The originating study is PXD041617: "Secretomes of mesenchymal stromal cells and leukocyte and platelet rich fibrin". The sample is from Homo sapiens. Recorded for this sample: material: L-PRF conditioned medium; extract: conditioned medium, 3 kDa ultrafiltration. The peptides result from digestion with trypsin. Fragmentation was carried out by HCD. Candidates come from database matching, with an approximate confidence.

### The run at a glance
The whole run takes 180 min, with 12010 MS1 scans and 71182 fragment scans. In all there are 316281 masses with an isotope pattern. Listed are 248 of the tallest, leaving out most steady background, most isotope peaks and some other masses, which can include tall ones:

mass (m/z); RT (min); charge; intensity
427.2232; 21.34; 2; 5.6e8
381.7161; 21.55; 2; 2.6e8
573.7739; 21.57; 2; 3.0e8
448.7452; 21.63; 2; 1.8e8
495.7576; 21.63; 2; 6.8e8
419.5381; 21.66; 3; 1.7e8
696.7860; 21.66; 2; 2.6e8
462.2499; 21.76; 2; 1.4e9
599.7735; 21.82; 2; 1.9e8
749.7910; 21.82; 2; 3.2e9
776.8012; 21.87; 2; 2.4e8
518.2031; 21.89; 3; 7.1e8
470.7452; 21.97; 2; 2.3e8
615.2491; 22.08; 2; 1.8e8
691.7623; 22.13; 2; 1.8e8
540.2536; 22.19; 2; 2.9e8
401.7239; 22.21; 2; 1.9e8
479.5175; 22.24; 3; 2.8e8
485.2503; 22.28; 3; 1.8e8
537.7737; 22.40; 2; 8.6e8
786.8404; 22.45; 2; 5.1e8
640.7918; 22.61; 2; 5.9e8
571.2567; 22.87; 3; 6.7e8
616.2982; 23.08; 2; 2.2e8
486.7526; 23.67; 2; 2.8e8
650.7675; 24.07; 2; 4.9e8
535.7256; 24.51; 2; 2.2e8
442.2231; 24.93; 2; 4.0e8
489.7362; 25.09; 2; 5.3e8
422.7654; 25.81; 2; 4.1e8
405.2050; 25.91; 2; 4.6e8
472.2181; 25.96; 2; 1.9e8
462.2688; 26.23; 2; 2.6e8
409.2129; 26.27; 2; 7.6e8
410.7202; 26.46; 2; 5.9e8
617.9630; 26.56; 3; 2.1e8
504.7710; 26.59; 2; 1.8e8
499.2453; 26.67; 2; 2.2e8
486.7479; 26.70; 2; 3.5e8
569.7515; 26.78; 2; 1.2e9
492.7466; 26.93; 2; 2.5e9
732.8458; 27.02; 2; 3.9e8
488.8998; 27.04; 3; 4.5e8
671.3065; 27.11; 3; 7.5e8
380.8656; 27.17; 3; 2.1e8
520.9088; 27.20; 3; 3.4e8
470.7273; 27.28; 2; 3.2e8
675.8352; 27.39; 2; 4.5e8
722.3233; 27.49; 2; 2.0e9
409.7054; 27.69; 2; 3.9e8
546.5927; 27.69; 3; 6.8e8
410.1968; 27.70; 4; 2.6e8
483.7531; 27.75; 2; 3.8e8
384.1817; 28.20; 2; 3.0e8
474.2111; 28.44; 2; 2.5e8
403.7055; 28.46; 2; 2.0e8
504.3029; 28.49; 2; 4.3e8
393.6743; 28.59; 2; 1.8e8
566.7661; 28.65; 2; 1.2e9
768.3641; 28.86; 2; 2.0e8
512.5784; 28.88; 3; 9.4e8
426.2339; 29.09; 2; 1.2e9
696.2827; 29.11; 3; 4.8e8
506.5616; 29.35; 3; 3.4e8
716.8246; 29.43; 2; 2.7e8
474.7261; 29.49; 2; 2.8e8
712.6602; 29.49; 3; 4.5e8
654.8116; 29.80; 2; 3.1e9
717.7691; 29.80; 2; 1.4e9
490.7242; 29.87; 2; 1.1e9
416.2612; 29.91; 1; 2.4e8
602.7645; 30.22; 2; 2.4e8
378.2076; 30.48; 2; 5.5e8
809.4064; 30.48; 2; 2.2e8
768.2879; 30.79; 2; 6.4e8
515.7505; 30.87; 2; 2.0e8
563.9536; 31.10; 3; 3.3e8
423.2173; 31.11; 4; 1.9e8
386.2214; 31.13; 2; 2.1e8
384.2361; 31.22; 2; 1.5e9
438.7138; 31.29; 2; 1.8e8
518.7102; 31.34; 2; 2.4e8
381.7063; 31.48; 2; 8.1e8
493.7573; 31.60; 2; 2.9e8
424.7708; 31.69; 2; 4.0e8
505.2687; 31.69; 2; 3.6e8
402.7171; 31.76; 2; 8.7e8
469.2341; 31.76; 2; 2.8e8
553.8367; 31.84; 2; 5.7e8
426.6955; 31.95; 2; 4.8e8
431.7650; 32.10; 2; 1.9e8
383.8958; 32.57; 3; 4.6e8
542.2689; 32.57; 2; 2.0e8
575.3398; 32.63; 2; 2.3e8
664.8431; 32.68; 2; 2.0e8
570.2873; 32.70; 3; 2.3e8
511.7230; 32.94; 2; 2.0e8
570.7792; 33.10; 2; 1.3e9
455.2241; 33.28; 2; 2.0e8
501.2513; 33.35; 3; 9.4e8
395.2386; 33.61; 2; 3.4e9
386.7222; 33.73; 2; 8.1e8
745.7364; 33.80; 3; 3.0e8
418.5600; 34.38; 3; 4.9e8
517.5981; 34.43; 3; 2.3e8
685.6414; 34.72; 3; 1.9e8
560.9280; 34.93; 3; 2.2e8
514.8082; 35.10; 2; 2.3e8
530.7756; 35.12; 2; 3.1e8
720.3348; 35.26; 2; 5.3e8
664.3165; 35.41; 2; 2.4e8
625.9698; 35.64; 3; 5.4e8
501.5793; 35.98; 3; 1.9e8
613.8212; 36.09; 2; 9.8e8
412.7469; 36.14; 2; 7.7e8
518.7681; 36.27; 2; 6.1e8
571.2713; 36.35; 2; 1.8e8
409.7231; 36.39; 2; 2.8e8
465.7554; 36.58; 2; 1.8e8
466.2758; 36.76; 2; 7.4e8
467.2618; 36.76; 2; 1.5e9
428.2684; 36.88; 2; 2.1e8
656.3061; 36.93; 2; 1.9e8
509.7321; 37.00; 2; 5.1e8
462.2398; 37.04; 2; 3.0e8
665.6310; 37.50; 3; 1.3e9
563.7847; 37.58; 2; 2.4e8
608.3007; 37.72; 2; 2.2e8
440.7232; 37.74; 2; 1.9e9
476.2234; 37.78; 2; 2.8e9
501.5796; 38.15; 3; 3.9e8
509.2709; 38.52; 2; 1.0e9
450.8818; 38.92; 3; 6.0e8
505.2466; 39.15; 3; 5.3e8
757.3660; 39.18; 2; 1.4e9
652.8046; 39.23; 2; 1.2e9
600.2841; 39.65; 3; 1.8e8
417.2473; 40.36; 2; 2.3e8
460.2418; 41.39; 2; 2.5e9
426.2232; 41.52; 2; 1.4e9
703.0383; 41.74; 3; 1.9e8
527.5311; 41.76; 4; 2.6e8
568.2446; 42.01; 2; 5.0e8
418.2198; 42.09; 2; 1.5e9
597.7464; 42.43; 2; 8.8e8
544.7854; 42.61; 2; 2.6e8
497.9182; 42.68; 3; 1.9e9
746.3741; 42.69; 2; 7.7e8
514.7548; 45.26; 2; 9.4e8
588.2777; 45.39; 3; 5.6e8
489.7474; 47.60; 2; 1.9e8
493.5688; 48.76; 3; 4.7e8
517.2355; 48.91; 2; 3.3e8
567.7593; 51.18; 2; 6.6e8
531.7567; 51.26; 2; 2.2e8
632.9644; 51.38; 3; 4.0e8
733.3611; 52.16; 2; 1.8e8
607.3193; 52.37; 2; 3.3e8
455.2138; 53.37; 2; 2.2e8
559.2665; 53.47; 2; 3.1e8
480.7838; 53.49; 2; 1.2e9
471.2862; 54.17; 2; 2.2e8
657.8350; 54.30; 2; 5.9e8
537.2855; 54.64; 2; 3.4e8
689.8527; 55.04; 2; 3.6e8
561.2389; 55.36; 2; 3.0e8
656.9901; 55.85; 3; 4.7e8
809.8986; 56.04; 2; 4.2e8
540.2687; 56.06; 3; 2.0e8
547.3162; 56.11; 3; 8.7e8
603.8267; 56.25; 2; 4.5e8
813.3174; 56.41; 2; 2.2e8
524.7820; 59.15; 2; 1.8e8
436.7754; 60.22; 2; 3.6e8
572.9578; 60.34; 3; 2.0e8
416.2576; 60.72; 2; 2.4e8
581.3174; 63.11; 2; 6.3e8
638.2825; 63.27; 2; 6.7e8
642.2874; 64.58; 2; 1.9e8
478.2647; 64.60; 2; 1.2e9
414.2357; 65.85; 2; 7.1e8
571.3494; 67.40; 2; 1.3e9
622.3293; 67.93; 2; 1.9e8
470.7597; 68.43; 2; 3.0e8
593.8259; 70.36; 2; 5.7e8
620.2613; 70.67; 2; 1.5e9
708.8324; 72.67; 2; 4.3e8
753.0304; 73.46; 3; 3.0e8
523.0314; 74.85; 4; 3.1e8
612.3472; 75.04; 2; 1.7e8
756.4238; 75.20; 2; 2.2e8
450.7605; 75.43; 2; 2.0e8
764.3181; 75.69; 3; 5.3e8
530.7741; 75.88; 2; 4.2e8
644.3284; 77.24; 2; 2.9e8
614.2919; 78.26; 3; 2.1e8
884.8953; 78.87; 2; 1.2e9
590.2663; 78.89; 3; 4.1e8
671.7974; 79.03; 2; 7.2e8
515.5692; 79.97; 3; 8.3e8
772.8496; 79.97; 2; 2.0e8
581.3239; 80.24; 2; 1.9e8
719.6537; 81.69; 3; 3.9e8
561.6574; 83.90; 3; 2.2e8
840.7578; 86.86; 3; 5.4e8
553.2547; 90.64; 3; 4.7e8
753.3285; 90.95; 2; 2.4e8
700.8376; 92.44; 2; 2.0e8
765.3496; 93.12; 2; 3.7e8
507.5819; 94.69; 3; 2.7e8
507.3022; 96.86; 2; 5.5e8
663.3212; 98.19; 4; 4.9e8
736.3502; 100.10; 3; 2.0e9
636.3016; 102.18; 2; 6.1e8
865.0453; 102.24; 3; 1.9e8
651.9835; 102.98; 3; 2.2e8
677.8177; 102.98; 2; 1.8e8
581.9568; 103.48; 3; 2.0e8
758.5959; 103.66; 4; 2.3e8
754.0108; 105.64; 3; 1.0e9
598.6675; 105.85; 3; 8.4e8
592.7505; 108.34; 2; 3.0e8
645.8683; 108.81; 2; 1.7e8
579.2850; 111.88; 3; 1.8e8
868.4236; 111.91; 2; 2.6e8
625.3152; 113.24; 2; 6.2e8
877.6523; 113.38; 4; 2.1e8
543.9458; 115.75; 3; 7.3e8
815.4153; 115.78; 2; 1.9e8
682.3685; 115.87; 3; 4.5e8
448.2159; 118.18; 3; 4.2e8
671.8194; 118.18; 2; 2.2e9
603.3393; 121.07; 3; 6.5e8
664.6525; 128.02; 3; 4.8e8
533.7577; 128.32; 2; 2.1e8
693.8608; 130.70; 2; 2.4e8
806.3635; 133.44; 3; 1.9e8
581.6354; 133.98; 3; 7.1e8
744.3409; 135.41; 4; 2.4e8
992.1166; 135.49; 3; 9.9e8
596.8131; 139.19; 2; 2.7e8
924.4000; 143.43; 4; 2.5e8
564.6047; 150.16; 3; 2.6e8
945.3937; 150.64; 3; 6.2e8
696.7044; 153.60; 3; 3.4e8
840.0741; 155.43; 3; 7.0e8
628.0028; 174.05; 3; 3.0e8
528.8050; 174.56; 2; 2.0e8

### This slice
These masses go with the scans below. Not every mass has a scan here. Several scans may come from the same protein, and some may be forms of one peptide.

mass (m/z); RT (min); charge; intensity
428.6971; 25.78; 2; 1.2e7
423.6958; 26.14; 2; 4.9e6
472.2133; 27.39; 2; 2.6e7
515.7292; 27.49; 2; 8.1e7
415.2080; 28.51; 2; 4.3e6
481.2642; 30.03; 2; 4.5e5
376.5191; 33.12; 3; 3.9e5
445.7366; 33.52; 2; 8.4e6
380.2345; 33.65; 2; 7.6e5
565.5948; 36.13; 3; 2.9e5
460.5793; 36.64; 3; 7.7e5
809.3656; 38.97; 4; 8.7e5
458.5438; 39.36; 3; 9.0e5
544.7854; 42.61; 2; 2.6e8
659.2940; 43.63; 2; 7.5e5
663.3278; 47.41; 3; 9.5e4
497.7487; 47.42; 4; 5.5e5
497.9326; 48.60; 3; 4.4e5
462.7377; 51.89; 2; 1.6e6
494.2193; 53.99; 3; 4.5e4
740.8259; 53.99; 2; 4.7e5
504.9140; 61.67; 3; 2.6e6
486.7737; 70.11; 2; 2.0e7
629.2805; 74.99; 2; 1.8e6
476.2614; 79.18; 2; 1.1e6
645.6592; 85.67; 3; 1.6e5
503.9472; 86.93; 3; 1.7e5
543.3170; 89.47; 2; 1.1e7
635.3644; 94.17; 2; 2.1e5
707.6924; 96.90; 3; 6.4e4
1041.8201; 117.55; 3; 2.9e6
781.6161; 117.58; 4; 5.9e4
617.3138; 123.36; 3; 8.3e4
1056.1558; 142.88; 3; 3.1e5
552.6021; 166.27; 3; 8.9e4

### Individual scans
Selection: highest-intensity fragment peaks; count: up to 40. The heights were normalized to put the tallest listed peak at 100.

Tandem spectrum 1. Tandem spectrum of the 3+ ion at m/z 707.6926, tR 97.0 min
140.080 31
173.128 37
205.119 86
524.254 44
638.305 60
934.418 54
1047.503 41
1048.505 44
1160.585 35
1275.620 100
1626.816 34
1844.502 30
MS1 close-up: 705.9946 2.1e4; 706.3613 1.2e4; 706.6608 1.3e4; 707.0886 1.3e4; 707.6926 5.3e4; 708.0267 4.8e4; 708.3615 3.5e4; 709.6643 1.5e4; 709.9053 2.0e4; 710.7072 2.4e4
Best hit: YC(cam)VRPNSGIIDPGSTVTVSV
How sure: good, 90%
Source protein: Vesicle-associated membrane protein-associated protein A (VAPA, Q9P0L0)
Matched peaks:
205.119: y2
934.418: b8
1047.503: b9
524.254: b9++
1160.585: b10
1275.620: b11
638.305: b11++
1048.505: b9 13C

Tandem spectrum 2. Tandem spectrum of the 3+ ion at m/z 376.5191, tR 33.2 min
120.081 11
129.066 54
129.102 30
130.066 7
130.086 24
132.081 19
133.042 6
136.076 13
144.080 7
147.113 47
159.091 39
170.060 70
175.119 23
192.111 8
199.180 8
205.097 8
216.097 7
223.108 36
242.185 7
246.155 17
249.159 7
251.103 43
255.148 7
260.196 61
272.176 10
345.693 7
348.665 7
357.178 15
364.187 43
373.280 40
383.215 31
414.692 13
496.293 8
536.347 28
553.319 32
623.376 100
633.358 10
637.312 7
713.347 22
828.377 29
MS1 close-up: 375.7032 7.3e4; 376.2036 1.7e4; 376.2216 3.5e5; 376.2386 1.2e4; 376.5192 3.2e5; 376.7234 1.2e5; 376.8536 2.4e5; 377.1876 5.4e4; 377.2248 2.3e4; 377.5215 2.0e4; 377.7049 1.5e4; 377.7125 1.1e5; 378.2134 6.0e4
Best hit: WIDC(cam)GIHAR
How sure: firm, 99%
Source protein: Carboxypeptidase B2 (CPB2, Q96IY4) (or a close relative)
Matched peaks:
175.119: y1
246.155: y2
383.215: y3
192.111: y3++
496.293: y4
553.319: y5
713.347: y6
357.178: y6++
828.377: y7
414.692: y7++
348.665: y6-NH3++
272.176: a2
133.042: imm. C(cam)
159.091: imm. W

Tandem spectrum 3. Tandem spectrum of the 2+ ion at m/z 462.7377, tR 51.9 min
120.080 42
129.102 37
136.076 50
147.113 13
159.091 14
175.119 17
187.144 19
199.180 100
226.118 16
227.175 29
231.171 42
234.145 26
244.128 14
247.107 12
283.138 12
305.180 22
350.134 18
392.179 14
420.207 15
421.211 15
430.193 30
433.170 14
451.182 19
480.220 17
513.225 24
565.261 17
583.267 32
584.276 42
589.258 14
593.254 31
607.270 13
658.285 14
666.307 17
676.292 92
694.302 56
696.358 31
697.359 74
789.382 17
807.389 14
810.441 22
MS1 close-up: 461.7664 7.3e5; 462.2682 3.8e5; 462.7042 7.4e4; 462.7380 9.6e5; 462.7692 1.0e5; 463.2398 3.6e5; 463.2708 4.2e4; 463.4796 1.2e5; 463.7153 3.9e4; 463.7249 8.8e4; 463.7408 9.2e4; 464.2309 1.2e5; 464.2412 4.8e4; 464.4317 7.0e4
Best hit: DKGEYTLV
How sure: firm, 98%
Source protein: Filamin-A (FLNA, P21333)
Matched peaks:
231.171: y2
244.128: b2
430.193: b4
593.254: b5
694.302: b6
807.389: b7
226.118: b2-H2O
283.138: b3-H2O
676.292: b6-H2O
789.382: b7-H2O
565.261: a5
666.307: a6
350.134: internal-GEY
451.182: internal-GEYT
136.076: imm. Y

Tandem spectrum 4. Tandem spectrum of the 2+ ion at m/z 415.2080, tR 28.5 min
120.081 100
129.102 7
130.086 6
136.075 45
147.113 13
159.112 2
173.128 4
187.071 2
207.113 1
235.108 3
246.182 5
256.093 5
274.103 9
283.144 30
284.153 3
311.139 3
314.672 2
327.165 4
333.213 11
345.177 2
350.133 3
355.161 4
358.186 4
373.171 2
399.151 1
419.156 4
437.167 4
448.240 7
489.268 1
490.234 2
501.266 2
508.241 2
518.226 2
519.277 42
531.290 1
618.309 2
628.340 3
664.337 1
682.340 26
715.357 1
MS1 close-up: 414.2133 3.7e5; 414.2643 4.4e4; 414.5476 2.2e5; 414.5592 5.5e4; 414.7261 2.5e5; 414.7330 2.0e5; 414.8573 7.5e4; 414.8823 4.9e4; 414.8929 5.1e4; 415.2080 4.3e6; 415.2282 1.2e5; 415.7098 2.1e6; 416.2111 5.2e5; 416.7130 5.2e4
Best hit: FYDSLGK
How sure: good, 85%
Next best: another sequence or form [speculative, 15%]
Source protein: Nesprin-1 (SYNE1, Q8NF91)
Matched peaks:
147.113: y1
519.277: y5
682.340: y6
311.139: b2
129.102: y1-H2O
130.086: y1-NH3
501.266: y5-H2O
664.337: y6-H2O
283.144: a2
373.171: internal-DSLG
120.081: imm. F
136.075: imm. Y

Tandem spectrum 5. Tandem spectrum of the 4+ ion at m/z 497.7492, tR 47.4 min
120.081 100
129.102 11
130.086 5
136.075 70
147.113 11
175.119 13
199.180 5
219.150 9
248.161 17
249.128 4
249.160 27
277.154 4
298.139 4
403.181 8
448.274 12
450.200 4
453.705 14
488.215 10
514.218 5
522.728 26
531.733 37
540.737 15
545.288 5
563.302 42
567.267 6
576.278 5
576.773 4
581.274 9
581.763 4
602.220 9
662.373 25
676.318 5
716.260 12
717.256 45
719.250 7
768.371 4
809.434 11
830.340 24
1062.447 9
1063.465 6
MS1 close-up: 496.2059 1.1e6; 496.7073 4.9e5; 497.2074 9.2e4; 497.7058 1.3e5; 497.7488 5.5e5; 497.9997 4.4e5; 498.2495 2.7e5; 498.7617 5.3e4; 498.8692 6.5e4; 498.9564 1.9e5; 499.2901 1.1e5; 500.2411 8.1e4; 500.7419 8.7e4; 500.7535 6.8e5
Best hit: SNHSLHETSSVFVDSLTK
How sure: firm, 99%
Source protein: Filamin-A (FLNA, P21333)
Matched peaks:
147.113: y1
248.161: y2
448.274: y4
563.302: y5
662.373: y6
809.434: y7
676.318: b6
403.181: b7++
453.705: b8++
540.737: b10++
129.102: y1-H2O
130.086: y1-NH3
545.288: y5-H2O
488.215: b9-H2O++
1062.447: b10-H2O
531.733: b10-H2O++
581.274: b11-H2O++
581.763: b11-NH3++
120.081: imm. F

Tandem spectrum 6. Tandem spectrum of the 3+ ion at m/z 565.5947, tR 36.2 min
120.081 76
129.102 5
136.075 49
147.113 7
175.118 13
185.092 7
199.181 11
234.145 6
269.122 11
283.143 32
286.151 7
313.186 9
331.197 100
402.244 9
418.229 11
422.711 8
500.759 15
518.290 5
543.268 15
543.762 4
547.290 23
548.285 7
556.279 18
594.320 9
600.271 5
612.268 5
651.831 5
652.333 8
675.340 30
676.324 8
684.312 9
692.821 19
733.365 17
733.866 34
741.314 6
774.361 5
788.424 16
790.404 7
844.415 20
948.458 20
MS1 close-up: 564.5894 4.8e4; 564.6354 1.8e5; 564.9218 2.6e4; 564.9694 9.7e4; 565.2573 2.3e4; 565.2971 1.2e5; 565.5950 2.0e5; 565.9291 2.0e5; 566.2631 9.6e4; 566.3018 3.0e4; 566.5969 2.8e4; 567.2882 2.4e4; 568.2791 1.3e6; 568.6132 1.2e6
Best hit: FYANNHC(cam)IGTDLNR
How sure: firm, 99%
Source protein: Carboxypeptidase B2 (CPB2, Q96IY4)
Matched peaks:
175.118: y1
402.244: y3
675.340: y6
788.424: y7
948.458: y8
543.268: y9++
600.271: y10++
692.821: y12++
774.361: y13++
684.312: y12-NH3++
283.143: a2
120.081: imm. F
136.075: imm. Y

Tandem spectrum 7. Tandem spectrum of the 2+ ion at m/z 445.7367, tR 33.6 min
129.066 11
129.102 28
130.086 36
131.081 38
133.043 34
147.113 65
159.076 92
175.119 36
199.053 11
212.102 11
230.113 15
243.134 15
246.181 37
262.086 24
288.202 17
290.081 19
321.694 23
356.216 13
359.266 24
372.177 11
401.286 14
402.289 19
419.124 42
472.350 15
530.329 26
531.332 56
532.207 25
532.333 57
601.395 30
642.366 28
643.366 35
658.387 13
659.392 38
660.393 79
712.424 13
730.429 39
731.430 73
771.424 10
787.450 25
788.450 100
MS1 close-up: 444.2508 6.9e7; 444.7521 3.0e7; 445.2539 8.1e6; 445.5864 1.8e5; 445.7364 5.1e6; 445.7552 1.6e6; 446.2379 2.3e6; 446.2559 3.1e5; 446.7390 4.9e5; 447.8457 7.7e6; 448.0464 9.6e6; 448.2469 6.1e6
Best hit: C(cam)EEILVK
How sure: firm, 99%
Source protein: Filamin-A (FLNA, P21333)
Matched peaks:
147.113: y1
246.181: y2
359.266: y3
472.350: y4
601.395: y5
730.429: y6
290.081: b2
419.124: b3
532.207: b4
129.102: y1-H2O
130.086: y1-NH3
712.424: y6-H2O
133.043: a1
262.086: a2
356.216: internal-EIL
372.177: internal-EEI

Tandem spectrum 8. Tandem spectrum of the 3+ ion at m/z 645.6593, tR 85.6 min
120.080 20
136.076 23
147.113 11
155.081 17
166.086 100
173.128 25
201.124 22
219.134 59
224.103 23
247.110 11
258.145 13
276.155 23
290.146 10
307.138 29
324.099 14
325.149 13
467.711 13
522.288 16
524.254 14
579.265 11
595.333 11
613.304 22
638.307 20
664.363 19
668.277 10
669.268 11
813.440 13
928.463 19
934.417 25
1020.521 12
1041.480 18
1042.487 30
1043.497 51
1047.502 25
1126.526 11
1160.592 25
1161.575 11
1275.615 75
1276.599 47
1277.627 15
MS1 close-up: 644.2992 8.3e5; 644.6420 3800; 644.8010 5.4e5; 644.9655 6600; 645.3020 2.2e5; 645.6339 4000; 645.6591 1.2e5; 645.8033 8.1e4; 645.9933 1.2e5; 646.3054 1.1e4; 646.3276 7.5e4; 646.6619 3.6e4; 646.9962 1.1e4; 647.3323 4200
Relative to scan 1, this peptide measures about 186.10 Da lighter. The peaks in common include scan 1's b8, b9, b9++, b10, b11 and b11++.
Best hit: YC(cam)VRPNSGIIDPGSTVTV
How sure: good, 90%
Source protein: Vesicle-associated membrane protein-associated protein A (VAPA, Q9P0L0)
Matched peaks:
219.134: y2
324.099: b2
579.265: b4
934.417: b8
467.711: b8++
1047.502: b9
524.254: b9++
1160.592: b10
1275.615: b11
638.307: b11++
201.124: y2-H2O
258.145: internal-SGI
136.076: imm. Y

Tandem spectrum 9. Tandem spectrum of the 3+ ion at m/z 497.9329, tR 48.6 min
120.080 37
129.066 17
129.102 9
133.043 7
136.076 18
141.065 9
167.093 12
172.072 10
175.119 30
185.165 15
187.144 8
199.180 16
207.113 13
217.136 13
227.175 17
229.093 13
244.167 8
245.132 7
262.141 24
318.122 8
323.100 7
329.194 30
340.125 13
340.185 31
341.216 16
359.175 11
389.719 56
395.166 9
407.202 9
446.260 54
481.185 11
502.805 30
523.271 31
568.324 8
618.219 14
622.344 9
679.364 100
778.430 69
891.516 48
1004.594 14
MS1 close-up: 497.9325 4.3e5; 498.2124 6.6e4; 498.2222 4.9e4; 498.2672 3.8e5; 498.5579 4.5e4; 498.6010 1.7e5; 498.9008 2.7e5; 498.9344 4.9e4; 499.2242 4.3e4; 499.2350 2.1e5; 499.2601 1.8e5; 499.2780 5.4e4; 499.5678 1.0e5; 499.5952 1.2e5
Best hit: AGNNMLLVGVH(cam)GPR
How sure: fair, 75%
Next best: another sequence or form [speculative, 25%]
Source protein: Filamin-A (FLNA, P21333), if the peptide is right
Matched peaks:
175.119: y1
329.194: y3
523.271: y4
262.141: y4++
622.344: y5
679.364: y6
340.185: y6++
778.430: y7
389.719: y7++
891.516: y8
446.260: y8++
1004.594: y9
502.805: y9++
568.324: y10++
129.066: b2
340.125: b4-NH3
172.072: internal-GN
199.180: internal-LL-CO
217.136: internal-ML-CO
227.175: internal-LL
229.093: internal-NN
245.132: internal-ML
359.175: internal-NML

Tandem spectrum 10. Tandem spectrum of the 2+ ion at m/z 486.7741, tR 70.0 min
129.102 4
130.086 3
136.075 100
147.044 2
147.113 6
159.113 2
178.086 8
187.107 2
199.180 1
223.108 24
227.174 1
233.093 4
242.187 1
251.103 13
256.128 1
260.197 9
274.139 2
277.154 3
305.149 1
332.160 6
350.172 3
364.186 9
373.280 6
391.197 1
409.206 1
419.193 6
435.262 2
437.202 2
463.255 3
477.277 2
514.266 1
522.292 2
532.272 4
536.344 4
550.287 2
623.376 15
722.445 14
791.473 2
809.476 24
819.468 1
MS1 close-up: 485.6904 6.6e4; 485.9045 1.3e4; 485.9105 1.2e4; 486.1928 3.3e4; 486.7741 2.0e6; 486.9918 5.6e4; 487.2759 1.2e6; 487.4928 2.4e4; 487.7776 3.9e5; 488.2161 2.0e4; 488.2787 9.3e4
Best hit: YSVSYLLK
How sure: firm, 99%
Source protein: Filamin-A (FLNA, P21333)
Matched peaks:
147.113: y1
260.197: y2
373.280: y3
536.344: y4
623.376: y5
722.445: y6
809.476: y7
251.103: b2
350.172: b3
437.202: b4
129.102: y1-H2O
130.086: y1-NH3
242.187: y2-H2O
791.473: y7-H2O
233.093: b2-H2O
332.160: b3-H2O
419.193: b4-H2O
223.108: a2
409.206: a4
159.113: internal-SV-CO
187.107: internal-SV
199.180: internal-LL-CO
227.174: internal-LL
256.128: internal-SVS-H2O
274.139: internal-SVS
277.154: internal-YL
364.186: internal-SYL
463.255: internal-VSYL
136.075: imm. Y

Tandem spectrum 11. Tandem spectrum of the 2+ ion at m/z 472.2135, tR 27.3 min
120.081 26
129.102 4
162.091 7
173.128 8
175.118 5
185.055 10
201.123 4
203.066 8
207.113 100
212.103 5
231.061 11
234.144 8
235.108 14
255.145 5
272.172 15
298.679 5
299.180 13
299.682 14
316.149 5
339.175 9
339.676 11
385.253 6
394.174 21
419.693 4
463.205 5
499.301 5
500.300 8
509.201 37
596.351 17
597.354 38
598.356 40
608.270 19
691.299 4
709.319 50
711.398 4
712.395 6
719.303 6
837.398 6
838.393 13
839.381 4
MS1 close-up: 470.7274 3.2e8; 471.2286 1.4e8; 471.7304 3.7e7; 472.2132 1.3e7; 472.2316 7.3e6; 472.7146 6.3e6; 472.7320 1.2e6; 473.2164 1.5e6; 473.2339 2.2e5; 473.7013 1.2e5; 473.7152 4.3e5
Best hit: SFTVDC(cam)SK
How sure: firm, 99%
Source protein: Filamin-A (FLNA, P21333) (or a close relative)
Matched peaks:
234.144: y2
394.174: y3
509.201: y4
608.270: y5
709.319: y6
235.108: b2
129.102: y1-H2O
691.299: y6-H2O
419.693: y7-H2O++
207.113: a2
463.205: parent-H2O++
173.128: internal-TV-CO
201.123: internal-TV
316.149: internal-TVD
120.081: imm. F

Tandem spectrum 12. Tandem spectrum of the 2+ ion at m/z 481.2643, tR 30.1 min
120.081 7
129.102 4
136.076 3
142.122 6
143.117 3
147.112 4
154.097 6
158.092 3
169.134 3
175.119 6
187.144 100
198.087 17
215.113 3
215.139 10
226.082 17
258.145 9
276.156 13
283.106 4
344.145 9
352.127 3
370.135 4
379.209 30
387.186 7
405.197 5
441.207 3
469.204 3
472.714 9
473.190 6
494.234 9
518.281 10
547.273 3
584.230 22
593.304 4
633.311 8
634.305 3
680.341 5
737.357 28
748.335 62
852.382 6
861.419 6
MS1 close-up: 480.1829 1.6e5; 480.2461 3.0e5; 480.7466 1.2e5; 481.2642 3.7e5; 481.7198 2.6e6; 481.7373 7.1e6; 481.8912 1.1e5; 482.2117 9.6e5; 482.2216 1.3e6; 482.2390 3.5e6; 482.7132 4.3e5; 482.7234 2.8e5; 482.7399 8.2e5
Best hit: none found
A peptide near this m/z would explain some peaks: TIDDLEEK, charge 2, m/z 481.74; its peaks: y1 147.112, b2 215.139, y2 276.156, y3 405.197, y4 518.281, y5 633.311, y6 748.335, y7 861.419

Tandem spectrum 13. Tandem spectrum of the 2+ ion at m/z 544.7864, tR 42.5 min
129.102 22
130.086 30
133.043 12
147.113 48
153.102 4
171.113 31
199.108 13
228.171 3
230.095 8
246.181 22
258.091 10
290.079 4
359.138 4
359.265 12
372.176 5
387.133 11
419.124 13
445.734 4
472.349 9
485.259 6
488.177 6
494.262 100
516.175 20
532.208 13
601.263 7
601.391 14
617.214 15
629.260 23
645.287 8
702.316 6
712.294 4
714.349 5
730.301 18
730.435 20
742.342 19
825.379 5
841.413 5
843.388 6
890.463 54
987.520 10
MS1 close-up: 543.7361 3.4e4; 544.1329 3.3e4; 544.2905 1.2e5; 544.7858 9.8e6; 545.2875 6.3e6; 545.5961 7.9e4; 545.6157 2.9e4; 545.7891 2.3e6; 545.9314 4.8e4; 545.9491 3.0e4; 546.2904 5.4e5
Relative to scan 7, the neutral mass is about 198.10 Da heavier. The peaks in common include scan 7's y1, y2, y3, y4, y5 and y6. Moved by the same mass: that scan's b2 to 488.177 (b4 here), b4 to 730.301 (b6 here).
Best hit: TPC(cam)EEILVK
How sure: firm, 99%
Source protein: Filamin-A (FLNA, P21333)
Matched peaks:
147.113: y1
246.181: y2
359.265: y3
472.349: y4
601.391: y5
730.435: y6
890.463: y7
445.734: y7++
987.520: y8
494.262: y8++
199.108: b2
359.138: b3
488.177: b4
730.301: b6
843.388: b7
129.102: y1-H2O
130.086: y1-NH3
228.171: y2-H2O
485.259: y8-H2O++
712.294: b6-H2O
825.379: b7-H2O
171.113: a2
702.316: a6
230.095: internal-PC(cam)-CO
258.091: internal-PC(cam)
290.079: internal-C(cam)E
372.176: internal-EEI
387.133: internal-PC(cam)E
419.124: internal-C(cam)EE
516.175: internal-PC(cam)EE
532.208: internal-C(cam)EEI
629.260: internal-PC(cam)EEI
742.342: internal-PC(cam)EEIL
133.043: imm. C(cam)

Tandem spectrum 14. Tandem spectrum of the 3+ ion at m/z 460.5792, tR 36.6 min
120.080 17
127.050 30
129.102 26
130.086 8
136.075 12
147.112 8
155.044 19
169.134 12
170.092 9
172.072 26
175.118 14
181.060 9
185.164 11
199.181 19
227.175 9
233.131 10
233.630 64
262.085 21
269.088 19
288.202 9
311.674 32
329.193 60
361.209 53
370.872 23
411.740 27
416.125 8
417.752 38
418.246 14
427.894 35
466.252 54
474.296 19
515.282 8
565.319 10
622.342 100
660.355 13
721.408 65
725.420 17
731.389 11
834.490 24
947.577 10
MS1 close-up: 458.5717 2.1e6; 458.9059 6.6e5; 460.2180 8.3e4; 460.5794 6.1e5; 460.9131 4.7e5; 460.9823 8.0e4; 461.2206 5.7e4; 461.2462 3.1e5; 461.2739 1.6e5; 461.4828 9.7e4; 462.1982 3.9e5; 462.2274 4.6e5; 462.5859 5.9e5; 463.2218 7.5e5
Best hit: GNNM(ox)LLVGVHGPR
How sure: firm, 99%
Source protein: Filamin-A (FLNA, P21333)
Matched peaks:
175.118: y1
329.193: y3
466.252: y4
233.630: y4++
565.319: y5
622.342: y6
311.674: y6++
721.408: y7
361.209: y7++
834.490: y8
417.752: y8++
947.577: y9
474.296: y9++
172.072: b2
155.044: b2-NH3
269.088: b3-NH3
416.125: b4-NH3
199.181: internal-LL-CO
227.175: internal-LL
262.085: internal-NM(ox)

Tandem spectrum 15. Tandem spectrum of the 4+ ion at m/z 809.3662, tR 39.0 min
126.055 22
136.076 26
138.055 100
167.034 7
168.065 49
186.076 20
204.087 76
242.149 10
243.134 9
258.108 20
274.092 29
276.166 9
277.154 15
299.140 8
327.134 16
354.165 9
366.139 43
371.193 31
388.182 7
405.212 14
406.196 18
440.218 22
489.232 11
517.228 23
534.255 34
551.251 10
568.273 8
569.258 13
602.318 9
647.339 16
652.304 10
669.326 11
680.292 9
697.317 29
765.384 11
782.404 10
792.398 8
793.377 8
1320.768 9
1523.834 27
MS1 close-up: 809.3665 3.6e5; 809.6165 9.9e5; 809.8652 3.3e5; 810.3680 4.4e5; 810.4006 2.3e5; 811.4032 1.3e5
Best hit: no reliable match

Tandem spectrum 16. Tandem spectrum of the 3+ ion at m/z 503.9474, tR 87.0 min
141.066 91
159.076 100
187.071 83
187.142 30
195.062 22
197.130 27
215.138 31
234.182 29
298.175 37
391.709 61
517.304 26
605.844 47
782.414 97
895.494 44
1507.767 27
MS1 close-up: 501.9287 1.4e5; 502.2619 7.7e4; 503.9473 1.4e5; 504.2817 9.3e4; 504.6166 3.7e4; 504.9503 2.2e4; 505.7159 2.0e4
Best hit: GELTTLIHQLQEK
How sure: good, 90%
Source protein: Kinectin (KTN1, Q86UP2)
Matched peaks:
517.304: y4
782.414: y6
391.709: y6++
895.494: y7
605.844: y10++
187.071: b2
159.076: a2
187.142: internal-LT-CO
197.130: internal-LT-H2O
215.138: internal-LT

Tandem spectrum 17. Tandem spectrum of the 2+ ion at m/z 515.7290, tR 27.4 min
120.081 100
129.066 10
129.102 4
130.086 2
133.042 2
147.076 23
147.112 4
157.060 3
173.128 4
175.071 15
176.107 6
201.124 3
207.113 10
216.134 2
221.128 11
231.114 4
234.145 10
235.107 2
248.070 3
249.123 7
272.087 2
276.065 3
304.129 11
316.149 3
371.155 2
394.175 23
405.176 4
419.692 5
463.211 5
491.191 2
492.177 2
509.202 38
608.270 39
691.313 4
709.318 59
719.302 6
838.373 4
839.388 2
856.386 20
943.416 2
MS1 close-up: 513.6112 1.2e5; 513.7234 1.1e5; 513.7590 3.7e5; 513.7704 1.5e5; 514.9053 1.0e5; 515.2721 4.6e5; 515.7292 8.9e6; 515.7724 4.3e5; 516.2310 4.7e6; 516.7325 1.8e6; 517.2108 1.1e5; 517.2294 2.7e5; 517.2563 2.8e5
Against scan 11, the neutral mass is about 87.03 Da heavier. The peaks in common include scan 11's y2, y3, y4, y5 and y6.
Best hit: SSFTVDC(cam)SK
How sure: firm, 99%
Source protein: Filamin-A (FLNA, P21333)
Matched peaks:
147.112: y1
234.145: y2
394.175: y3
509.202: y4
608.270: y5
709.318: y6
856.386: y7
943.416: y8
175.071: b2
129.102: y1-H2O
130.086: y1-NH3
216.134: y2-H2O
491.191: y4-H2O
492.177: y4-NH3
691.313: y6-H2O
838.373: y7-H2O
419.692: y7-H2O++
463.211: y8-H2O++
157.060: b2-H2O
304.129: b3-H2O
405.176: b4-H2O
147.076: a2
173.128: internal-TV-CO
201.124: internal-TV
207.113: internal-SF-CO
221.128: internal-FT-CO
231.114: internal-FT-H2O
235.107: internal-SF
248.070: internal-C(cam)S
249.123: internal-FT
276.065: internal-DC(cam)
316.149: internal-TVD
120.081: imm. F
133.042: imm. C(cam)

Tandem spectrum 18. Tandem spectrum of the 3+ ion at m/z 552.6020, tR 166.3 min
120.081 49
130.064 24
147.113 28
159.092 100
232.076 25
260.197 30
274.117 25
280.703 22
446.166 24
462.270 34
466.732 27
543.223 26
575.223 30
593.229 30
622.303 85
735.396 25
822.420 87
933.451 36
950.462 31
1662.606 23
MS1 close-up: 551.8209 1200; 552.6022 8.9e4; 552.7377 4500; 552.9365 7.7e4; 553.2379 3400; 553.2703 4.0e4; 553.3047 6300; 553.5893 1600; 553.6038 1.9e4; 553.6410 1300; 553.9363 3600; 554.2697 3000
Best hit: DGSWFIQSLC(cam)AMLK
How sure: firm, 99%
Source protein: Caspase-3 (CASP3, P42574)
Matched peaks:
147.113: y1
260.197: y2
462.270: y4
622.303: y5
735.396: y6
822.420: y7
446.166: b4
593.229: b5
933.451: y8-NH3
466.732: y8-H2O++
575.223: b5-H2O
232.076: internal-C(cam)A
274.117: internal-SW
120.081: imm. F
159.092: imm. W

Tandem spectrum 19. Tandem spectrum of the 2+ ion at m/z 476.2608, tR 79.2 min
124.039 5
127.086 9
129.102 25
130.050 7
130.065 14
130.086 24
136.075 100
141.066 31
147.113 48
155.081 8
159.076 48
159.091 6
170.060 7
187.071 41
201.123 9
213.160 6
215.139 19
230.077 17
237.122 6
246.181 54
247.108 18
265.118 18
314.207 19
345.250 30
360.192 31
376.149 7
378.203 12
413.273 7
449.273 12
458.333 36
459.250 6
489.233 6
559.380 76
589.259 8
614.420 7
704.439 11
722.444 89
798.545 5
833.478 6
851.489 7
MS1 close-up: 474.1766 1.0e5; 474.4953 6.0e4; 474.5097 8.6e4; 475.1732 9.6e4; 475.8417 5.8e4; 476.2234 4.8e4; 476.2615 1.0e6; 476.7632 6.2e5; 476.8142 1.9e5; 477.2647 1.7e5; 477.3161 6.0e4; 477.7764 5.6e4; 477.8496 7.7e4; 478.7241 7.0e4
Best hit: (carb)-GEYTLVVK
How sure: good, 85%
Next best: another sequence or form [speculative, 15%]
Source protein: Filamin-A (FLNA, P21333)
Matched peaks:
147.113: y1
246.181: y2
345.250: y3
458.333: y4
559.380: y5
722.444: y6
851.489: y7
230.077: b2
129.102: y1-H2O
130.086: y1-NH3
704.439: y6-H2O
833.478: y7-H2O
589.259: b5-H2O
213.160: internal-LV
215.139: internal-TL
237.122: internal-YT-CO
247.108: internal-YT-H2O
265.118: internal-YT
314.207: internal-TLV
360.192: internal-YTL-H2O
378.203: internal-YTL
413.273: internal-TLVV
136.075: imm. Y

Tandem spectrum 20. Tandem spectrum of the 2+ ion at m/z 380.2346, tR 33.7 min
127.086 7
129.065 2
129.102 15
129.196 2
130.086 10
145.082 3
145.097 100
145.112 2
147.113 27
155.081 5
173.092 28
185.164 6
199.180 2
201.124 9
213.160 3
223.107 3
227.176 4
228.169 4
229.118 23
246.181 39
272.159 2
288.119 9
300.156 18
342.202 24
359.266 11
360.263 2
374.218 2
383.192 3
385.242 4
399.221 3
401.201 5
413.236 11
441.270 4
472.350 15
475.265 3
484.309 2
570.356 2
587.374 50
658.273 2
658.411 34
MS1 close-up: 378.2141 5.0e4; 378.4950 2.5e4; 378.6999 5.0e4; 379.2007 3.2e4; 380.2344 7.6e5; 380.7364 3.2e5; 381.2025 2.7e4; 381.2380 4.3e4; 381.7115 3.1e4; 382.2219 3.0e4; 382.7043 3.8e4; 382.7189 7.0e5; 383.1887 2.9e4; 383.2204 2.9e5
Best hit: TADLIVK
How sure: firm, 99%
Source protein: Carboxypeptidase B2 (CPB2, Q96IY4)
Matched peaks:
147.113: y1
246.181: y2
359.266: y3
472.350: y4
587.374: y5
658.411: y6
173.092: b2
288.119: b3
401.201: b4
129.102: y1-H2O
130.086: y1-NH3
228.169: y2-H2O
155.081: b2-H2O
383.192: b4-H2O
145.097: a2
185.164: internal-IV-CO
199.180: internal-LI-CO
201.124: internal-DL-CO
213.160: internal-IV
227.176: internal-LI
229.118: internal-DL
300.156: internal-ADL
342.202: internal-DLI
413.236: internal-ADLI
441.270: internal-DLIV

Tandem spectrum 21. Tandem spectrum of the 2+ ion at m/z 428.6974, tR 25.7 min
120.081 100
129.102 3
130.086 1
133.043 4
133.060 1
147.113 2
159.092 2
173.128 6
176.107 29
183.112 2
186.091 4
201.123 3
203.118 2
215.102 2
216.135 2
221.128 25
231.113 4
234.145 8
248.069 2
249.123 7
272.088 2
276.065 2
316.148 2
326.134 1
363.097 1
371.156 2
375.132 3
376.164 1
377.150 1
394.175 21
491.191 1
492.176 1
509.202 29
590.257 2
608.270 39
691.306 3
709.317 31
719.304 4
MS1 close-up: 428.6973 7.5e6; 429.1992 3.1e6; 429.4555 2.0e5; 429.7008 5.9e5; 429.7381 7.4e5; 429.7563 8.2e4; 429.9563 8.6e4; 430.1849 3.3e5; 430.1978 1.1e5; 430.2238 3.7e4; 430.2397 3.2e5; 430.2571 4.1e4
Relative to scan 11, this peptide measures about 87.03 Da lighter. Shared peaks include scan 11's y2, y3, y4, y5 and y6.
Best hit: FTVDC(cam)SK
How sure: firm, 99%
Source protein: Filamin-A (FLNA, P21333) (or a close relative)
Matched peaks:
147.113: y1
234.145: y2
394.175: y3
509.202: y4
608.270: y5
709.317: y6
249.123: b2
129.102: y1-H2O
130.086: y1-NH3
216.135: y2-H2O
376.164: y3-H2O
377.150: y3-NH3
491.191: y4-H2O
492.176: y4-NH3
590.257: y5-H2O
691.306: y6-H2O
231.113: b2-H2O
221.128: a2
173.128: internal-TV-CO
183.112: internal-TV-H2O
201.123: internal-TV
215.102: internal-VD
248.069: internal-C(cam)S
276.065: internal-DC(cam)
316.148: internal-TVD
363.097: internal-DC(cam)S
375.132: internal-VDC(cam)
120.081: imm. F
133.043: imm. C(cam)

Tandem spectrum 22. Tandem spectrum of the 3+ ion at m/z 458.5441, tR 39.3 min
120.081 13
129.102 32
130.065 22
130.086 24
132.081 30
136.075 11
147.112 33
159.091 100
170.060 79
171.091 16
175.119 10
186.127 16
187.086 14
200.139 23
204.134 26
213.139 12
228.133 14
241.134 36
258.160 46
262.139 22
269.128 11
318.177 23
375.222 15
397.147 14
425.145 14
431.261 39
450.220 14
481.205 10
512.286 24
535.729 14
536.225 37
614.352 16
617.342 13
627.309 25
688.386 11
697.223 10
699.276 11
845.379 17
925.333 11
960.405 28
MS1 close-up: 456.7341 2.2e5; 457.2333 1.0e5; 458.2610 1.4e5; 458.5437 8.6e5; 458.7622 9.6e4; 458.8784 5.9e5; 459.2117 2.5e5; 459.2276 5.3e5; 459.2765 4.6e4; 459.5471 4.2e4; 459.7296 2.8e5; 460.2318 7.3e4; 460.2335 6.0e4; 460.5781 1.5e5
Best hit: WVQDSMDHLDK
How sure: firm, 99%
Source protein: C-C motif chemokine 2 (CCL2, P13500)
Matched peaks:
147.112: y1
262.139: y2
375.222: y3
512.286: y4
627.309: y5
845.379: y7
960.405: y8
129.102: y1-H2O
130.086: y1-NH3
535.729: y9-H2O++
536.225: y9-NH3++
258.160: a2
200.139: internal-VQ-CO
228.133: internal-VQ
481.205: internal-DHLD
159.091: imm. W

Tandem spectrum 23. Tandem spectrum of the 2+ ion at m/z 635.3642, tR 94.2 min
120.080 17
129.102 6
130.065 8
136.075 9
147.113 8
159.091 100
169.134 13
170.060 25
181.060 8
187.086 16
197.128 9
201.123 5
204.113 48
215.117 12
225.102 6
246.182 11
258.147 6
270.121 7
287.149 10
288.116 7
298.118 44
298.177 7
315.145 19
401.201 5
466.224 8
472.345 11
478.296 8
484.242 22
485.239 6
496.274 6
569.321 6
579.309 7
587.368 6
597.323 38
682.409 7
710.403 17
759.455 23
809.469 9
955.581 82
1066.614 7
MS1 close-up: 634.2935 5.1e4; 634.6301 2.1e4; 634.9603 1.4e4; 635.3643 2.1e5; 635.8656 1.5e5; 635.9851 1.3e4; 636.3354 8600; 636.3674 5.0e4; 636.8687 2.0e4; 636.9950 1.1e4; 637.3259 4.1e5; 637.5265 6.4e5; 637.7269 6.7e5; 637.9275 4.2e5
Against scan 20, this peptide measures about 510.26 Da heavier. The peaks in common include scan 20's y1, y2, y4 and y5.
Best hit: WQPVTADLIVK
How sure: firm, 99%
Source protein: Carboxypeptidase B2 (CPB2, Q96IY4)
Matched peaks:
147.113: y1
246.182: y2
472.345: y4
587.368: y5
759.455: y7
955.581: y9
478.296: y9++
315.145: b2
129.102: y1-H2O
1066.614: y10-NH3
298.118: b2-NH3
287.149: a2
169.134: internal-PV-CO
197.128: internal-PV
201.123: internal-VT
288.116: internal-TAD
298.177: internal-PVT
401.201: internal-TADL
484.242: internal-PVTAD
597.323: internal-PVTADL
159.091: imm. W

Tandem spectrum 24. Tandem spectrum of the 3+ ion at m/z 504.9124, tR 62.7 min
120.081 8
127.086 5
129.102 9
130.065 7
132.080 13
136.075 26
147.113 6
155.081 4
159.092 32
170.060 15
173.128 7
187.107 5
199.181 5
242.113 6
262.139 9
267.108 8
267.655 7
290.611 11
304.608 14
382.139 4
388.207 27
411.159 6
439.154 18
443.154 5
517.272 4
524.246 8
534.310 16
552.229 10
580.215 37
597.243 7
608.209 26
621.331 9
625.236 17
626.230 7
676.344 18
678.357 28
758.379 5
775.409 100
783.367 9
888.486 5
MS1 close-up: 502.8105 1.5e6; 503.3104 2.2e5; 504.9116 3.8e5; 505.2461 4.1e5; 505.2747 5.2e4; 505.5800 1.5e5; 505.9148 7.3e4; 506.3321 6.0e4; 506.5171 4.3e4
Best hit: WGDEHIPGSPYRV
How sure: good, 90%
Source protein: Filamin-A (FLNA, P21333)
Matched peaks:
267.655: y4++
621.331: y5
678.357: y6
775.409: y7
388.207: y7++
888.486: y8
625.236: b5
517.272: y4-NH3
758.379: y7-NH3
597.243: a5
127.086: internal-PG-CO
155.081: internal-PG
242.113: internal-PGS
267.108: internal-EH
439.154: internal-GDEH
136.075: imm. Y
159.092: imm. W

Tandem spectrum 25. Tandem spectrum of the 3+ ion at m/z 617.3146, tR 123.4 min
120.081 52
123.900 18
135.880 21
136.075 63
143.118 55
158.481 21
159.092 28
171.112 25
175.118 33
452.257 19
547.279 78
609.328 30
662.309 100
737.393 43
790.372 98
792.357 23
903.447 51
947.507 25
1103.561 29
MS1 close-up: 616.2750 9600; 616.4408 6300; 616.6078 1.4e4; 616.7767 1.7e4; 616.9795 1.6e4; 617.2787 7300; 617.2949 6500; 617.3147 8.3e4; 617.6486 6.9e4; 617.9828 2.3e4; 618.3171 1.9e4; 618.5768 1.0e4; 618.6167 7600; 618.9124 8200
Best hit: GIQDGYLSLLQDSGEVR
How sure: good, 90%
Source protein: Eukaryotic translation initiation factor 5A-1 (EIF5A, P63241)
Matched peaks:
175.118: y1
547.279: y5
662.309: y6
790.372: y7
903.447: y8
1103.561: y10
171.112: b2
143.118: a2
136.075: imm. Y

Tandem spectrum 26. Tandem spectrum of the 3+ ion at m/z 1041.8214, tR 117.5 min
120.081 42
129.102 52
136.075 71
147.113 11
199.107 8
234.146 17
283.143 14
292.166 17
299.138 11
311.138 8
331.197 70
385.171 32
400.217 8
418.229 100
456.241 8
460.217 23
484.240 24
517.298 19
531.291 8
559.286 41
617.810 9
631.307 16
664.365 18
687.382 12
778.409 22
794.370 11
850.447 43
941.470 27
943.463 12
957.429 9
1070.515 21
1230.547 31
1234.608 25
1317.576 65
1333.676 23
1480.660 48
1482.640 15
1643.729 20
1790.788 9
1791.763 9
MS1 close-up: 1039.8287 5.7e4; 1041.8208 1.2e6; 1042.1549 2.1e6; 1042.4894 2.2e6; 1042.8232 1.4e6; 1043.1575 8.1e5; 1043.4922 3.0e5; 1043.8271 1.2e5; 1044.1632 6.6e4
Best hit: YKPFSQVPTGEVFYYSC(cam)EYNFVSPSK
How sure: firm, 99%
Source protein: Complement factor H-related protein 1 (CFHR1, Q03591) (or a close relative)
Matched peaks:
147.113: y1
234.146: y2
331.197: y3
418.229: y4
517.298: y5
664.365: y6
778.409: y7
941.470: y8
1070.515: y9
1230.547: y10
1317.576: y11
1790.788: y14
292.166: b2
850.447: b7
1234.608: b11
617.810: b11++
1333.676: b12
129.102: y1-H2O
400.217: y4-H2O
199.107: internal-PT
283.143: internal-FY-CO
311.138: internal-FY
385.171: internal-PTGE
460.217: internal-PFSQ
484.240: internal-PTGEV
559.286: internal-PFSQV
631.307: internal-PTGEVF
120.081: imm. F
136.075: imm. Y

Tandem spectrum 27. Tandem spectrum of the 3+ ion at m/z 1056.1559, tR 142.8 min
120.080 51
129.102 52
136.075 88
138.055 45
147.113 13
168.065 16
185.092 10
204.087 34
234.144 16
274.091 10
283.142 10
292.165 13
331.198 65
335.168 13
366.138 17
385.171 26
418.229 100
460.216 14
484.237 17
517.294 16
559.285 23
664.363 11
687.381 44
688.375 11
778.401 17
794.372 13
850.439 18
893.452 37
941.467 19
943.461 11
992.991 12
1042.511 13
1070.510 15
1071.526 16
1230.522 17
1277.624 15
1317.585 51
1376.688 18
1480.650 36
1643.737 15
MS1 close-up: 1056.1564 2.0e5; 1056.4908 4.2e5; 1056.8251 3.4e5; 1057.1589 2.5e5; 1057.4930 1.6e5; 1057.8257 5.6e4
Relative to scan 26, the neutral mass is about 43.00 Da heavier. Shared peaks include that scan's y4, y5, y6, y7, y8, y9, y10 and y11. Moved by the same mass: scan 26's b2 to 335.168, b7 to 893.452, b11 to 1277.624, b12 to 1376.688.
Best hit: (carb)-YKPFSQVPTGEVFYYSC(cam)EYNFVSPSK
How sure: tentative, 55%
Next best: another sequence or form [tentative, 45%]
Source protein: Complement factor H-related protein 1 (CFHR1, Q03591) (or a close relative), if the peptide is right
Matched peaks:
147.113: y1
234.144: y2
331.198: y3
418.229: y4
517.294: y5
664.363: y6
778.401: y7
941.467: y8
1070.510: y9
1230.522: y10
1317.585: y11
1480.650: y12
1643.737: y13
335.168: b2
794.372: b6
893.452: b7
1277.624: b11
1376.688: b12
129.102: y1-H2O
185.092: internal-SP
385.171: internal-PTGE
460.216: internal-PFSQ
484.237: internal-PTGEV
559.285: internal-PFSQV
120.080: imm. F
136.075: imm. Y

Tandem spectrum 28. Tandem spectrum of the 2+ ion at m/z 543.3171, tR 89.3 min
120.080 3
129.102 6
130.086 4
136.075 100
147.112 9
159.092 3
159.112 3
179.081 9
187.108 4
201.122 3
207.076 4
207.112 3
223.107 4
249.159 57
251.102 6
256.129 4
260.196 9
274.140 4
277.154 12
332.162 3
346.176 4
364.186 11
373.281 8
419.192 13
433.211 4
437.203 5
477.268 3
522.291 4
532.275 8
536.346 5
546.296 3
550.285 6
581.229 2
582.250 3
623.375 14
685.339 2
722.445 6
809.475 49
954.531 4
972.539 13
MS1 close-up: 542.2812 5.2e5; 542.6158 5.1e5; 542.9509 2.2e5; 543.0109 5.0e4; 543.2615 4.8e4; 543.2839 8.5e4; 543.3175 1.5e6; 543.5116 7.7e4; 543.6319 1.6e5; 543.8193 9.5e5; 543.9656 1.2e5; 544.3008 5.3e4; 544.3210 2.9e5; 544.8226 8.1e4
Against scan 10, this peptide measures about 113.09 Da heavier. Recurring here: that scan's y1, y2, y3, y4, y5, y6 and y7. Moved by the same mass: scan 10's b2 to 364.186 (b3 here), b4 to 550.285 (b5 here).
Best hit: LYSVSYLLK
How sure: firm, 99%
Source protein: Filamin-A (FLNA, P21333)
Matched peaks:
147.112: y1
260.196: y2
373.281: y3
536.346: y4
623.375: y5
722.445: y6
809.475: y7
972.539: y8
277.154: b2
364.186: b3
550.285: b5
129.102: y1-H2O
130.086: y1-NH3
954.531: y8-H2O
346.176: b3-H2O
532.275: b5-H2O
249.159: a2
522.291: a5
159.112: internal-SV-CO
187.108: internal-SV
223.107: internal-YS-CO
251.102: internal-YS
256.129: internal-SVS-H2O
274.140: internal-SVS
437.203: internal-YSVS
477.268: internal-SYLL
136.075: imm. Y

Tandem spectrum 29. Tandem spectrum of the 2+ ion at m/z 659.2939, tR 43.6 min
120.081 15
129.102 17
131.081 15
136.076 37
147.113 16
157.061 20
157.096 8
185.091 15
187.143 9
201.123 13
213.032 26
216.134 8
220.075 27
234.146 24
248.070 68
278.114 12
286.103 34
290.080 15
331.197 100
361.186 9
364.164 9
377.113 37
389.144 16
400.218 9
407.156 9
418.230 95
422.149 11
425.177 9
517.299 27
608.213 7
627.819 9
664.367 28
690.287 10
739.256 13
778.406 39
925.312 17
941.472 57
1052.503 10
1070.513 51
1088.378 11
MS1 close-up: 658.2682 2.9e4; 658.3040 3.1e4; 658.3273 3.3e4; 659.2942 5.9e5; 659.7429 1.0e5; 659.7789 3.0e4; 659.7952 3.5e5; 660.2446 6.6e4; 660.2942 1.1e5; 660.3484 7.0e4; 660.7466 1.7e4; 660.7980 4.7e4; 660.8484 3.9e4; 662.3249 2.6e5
Relative to scan 26, the neutral mass is about 1805.87 Da lighter. Shared peaks include that scan's y2, y3, y4, y5, y6, y7, y8 and y9.
Best hit: SC(cam)EYNFVSPSK
How sure: firm, 99%
Source protein: Complement factor H-related protein 1 (CFHR1, Q03591) (or a close relative)
Matched peaks:
147.113: y1
234.146: y2
331.197: y3
418.230: y4
517.299: y5
664.367: y6
778.406: y7
941.472: y8
1070.513: y9
248.070: b2
377.113: b3
129.102: y1-H2O
216.134: y2-H2O
400.218: y4-H2O
1052.503: y9-H2O
220.075: a2
157.096: internal-SP-CO
185.091: internal-SP
278.114: internal-YN
290.080: internal-C(cam)E
361.186: internal-NFV
389.144: internal-EYN-H2O
407.156: internal-EYN
120.081: imm. F
136.076: imm. Y

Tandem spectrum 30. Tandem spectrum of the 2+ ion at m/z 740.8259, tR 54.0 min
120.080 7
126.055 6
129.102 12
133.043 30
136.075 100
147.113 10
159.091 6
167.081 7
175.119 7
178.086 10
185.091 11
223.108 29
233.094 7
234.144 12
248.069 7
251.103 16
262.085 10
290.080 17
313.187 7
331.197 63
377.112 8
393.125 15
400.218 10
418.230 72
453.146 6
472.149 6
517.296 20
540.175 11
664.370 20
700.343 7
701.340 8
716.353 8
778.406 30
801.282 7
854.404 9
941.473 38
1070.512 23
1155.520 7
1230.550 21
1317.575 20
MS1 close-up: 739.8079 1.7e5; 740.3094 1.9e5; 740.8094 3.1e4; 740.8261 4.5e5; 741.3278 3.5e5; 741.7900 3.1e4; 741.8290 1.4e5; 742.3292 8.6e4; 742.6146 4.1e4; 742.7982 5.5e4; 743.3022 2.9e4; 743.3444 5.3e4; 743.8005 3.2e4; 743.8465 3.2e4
Compared with scan 29, the neutral mass is about 163.06 Da heavier. Recurring here: that scan's y2, y3, y4, y5, y6, y7, y8 and y9. Moved by the same mass: that scan's b3 to 540.175 (b4 here).
Best hit: YSC(cam)EYNFVSPSK
How sure: firm, 99%
Source protein: Complement factor H-related protein 1 (CFHR1, Q03591) (or a close relative)
Matched peaks:
147.113: y1
234.144: y2
331.197: y3
418.230: y4
517.296: y5
664.370: y6
778.406: y7
941.473: y8
1070.512: y9
1230.550: y10
1317.575: y11
251.103: b2
540.175: b4
129.102: y1-H2O
313.187: y3-H2O
400.218: y4-H2O
233.094: b2-H2O
393.125: b3-H2O
223.108: a2
167.081: internal-SP-H2O
185.091: internal-SP
248.069: internal-SC(cam)
262.085: internal-C(cam)E-CO
290.080: internal-C(cam)E
377.112: internal-SC(cam)E
453.146: internal-C(cam)EY
120.080: imm. F
133.043: imm. C(cam)
136.075: imm. Y

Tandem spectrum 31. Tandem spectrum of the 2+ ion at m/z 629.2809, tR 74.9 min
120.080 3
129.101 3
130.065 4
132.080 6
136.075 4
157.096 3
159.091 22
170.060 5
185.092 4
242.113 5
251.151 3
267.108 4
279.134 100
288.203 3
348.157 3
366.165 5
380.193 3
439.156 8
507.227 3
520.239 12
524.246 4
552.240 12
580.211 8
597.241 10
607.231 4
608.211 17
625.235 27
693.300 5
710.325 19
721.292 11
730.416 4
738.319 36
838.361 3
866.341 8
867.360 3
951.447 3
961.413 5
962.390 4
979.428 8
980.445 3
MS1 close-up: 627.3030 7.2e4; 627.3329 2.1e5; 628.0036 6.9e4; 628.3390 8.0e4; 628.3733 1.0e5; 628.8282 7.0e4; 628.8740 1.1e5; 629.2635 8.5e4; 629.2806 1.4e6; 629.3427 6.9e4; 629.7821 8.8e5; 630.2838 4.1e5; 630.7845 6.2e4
Relative to scan 24, this peptide measures about 255.17 Da lighter. Shared peaks include that scan's b5. Shifted by that mass: scan 24's y5 to 366.165 (y3 here), y7 to 520.239 (y5 here).
Best hit: WGDEHIPGSPY
How sure: good, 85%
Next best: another sequence or form [speculative, 15%]
Source protein: Filamin-A (FLNA, P21333)
Matched peaks:
279.134: y2
366.165: y3
520.239: y5
625.235: b5
738.319: b6
979.428: b9
348.157: y3-H2O
961.413: b9-H2O
597.241: a5
710.325: a6
157.096: internal-SP-CO
185.092: internal-SP
242.113: internal-PGS
251.151: internal-HI
267.108: internal-EH
380.193: internal-EHI
439.156: internal-GDEH
136.075: imm. Y
159.091: imm. W

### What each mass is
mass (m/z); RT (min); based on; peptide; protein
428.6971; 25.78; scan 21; FTVDC(cam)SK; FLNA (or a close relative)
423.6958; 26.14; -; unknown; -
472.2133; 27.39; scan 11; SFTVDC(cam)SK; FLNA (or a close relative)
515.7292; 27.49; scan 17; SSFTVDC(cam)SK; FLNA
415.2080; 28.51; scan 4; FYDSLGK; SYNE1
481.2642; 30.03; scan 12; unknown; -
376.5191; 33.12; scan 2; WIDC(cam)GIHAR; CPB2 (or a close relative)
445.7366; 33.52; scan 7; C(cam)EEILVK; FLNA
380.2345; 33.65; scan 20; TADLIVK; CPB2
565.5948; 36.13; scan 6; FYANNHC(cam)IGTDLNR; CPB2
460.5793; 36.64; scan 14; GNNM(ox)LLVGVHGPR; FLNA
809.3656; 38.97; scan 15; unknown; -
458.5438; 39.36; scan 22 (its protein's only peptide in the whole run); WVQDSMDHLDK; CCL2 (rests on one peptide)
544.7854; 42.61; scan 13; TPC(cam)EEILVK; FLNA
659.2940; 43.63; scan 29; SC(cam)EYNFVSPSK; CFHR1 (or a close relative)
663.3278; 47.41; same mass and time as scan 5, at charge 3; SNHSLHETSSVFVDSLTK; FLNA
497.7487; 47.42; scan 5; SNHSLHETSSVFVDSLTK; FLNA
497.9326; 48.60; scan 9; AGNNMLLVGVH(cam)GPR (uncertain); FLNA, if the peptide is right
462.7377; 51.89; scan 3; DKGEYTLV; FLNA
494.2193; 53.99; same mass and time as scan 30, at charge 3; YSC(cam)EYNFVSPSK; CFHR1 (or a close relative)
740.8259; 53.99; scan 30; YSC(cam)EYNFVSPSK; CFHR1 (or a close relative)
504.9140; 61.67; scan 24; WGDEHIPGSPYRV; FLNA
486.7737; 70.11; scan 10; YSVSYLLK; FLNA
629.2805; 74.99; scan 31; WGDEHIPGSPY; FLNA
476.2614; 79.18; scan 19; (carb)-GEYTLVVK; FLNA
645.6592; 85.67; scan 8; YC(cam)VRPNSGIIDPGSTVTV; VAPA
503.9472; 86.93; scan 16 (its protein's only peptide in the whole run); GELTTLIHQLQEK; KTN1 (rests on one peptide)
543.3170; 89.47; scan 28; LYSVSYLLK; FLNA
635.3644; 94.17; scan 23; WQPVTADLIVK; CPB2
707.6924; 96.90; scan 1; YC(cam)VRPNSGIIDPGSTVTVSV; VAPA
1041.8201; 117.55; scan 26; YKPFSQVPTGEVFYYSC(cam)EYNFVSPSK; CFHR1 (or a close relative)
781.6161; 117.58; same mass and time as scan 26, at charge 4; YKPFSQVPTGEVFYYSC(cam)EYNFVSPSK; CFHR1 (or a close relative)
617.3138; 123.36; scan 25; GIQDGYLSLLQDSGEVR; EIF5A
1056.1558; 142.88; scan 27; (carb)-YKPFSQVPTGEVFYYSC(cam)EYNFVSPSK (uncertain); CFHR1 (or a close relative), if the peptide is right
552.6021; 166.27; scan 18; DGSWFIQSLC(cam)AMLK; CASP3

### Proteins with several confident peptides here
- Scans 1 and 8: 2 peptides of Vesicle-associated membrane protein-associated protein A (VAPA, Q9P0L0). These scans cover residues 59-78 of its 249 residues.
- Scans 2, 6, 20 and 23: 4 peptides of Carboxypeptidase B2 (CPB2, Q96IY4). These scans cover residues 54-64, 175-183 and 244-257 of its 423 residues. 1 of the peptides could also come from a close relative.
- Scans 3, 5, 7, 10, 11, 13, 14, 17, 19, 21, 24, 28 and 31: 13 peptides of Filamin-A (FLNA, P21333). These scans cover residues 2523-2540, 2576-2584, 2586-2607 and 2613-2644 of its 2647 residues. 2 of the peptides could also come from a close relative. Scan 9 may belong here too.
- Scans 26, 29 and 30: 3 peptides of Complement factor H-related protein 1 (CFHR1, Q03591). These scans cover residues 39-64 of its 330 residues. Each could also come from a close relative. Scan 27 may belong here too.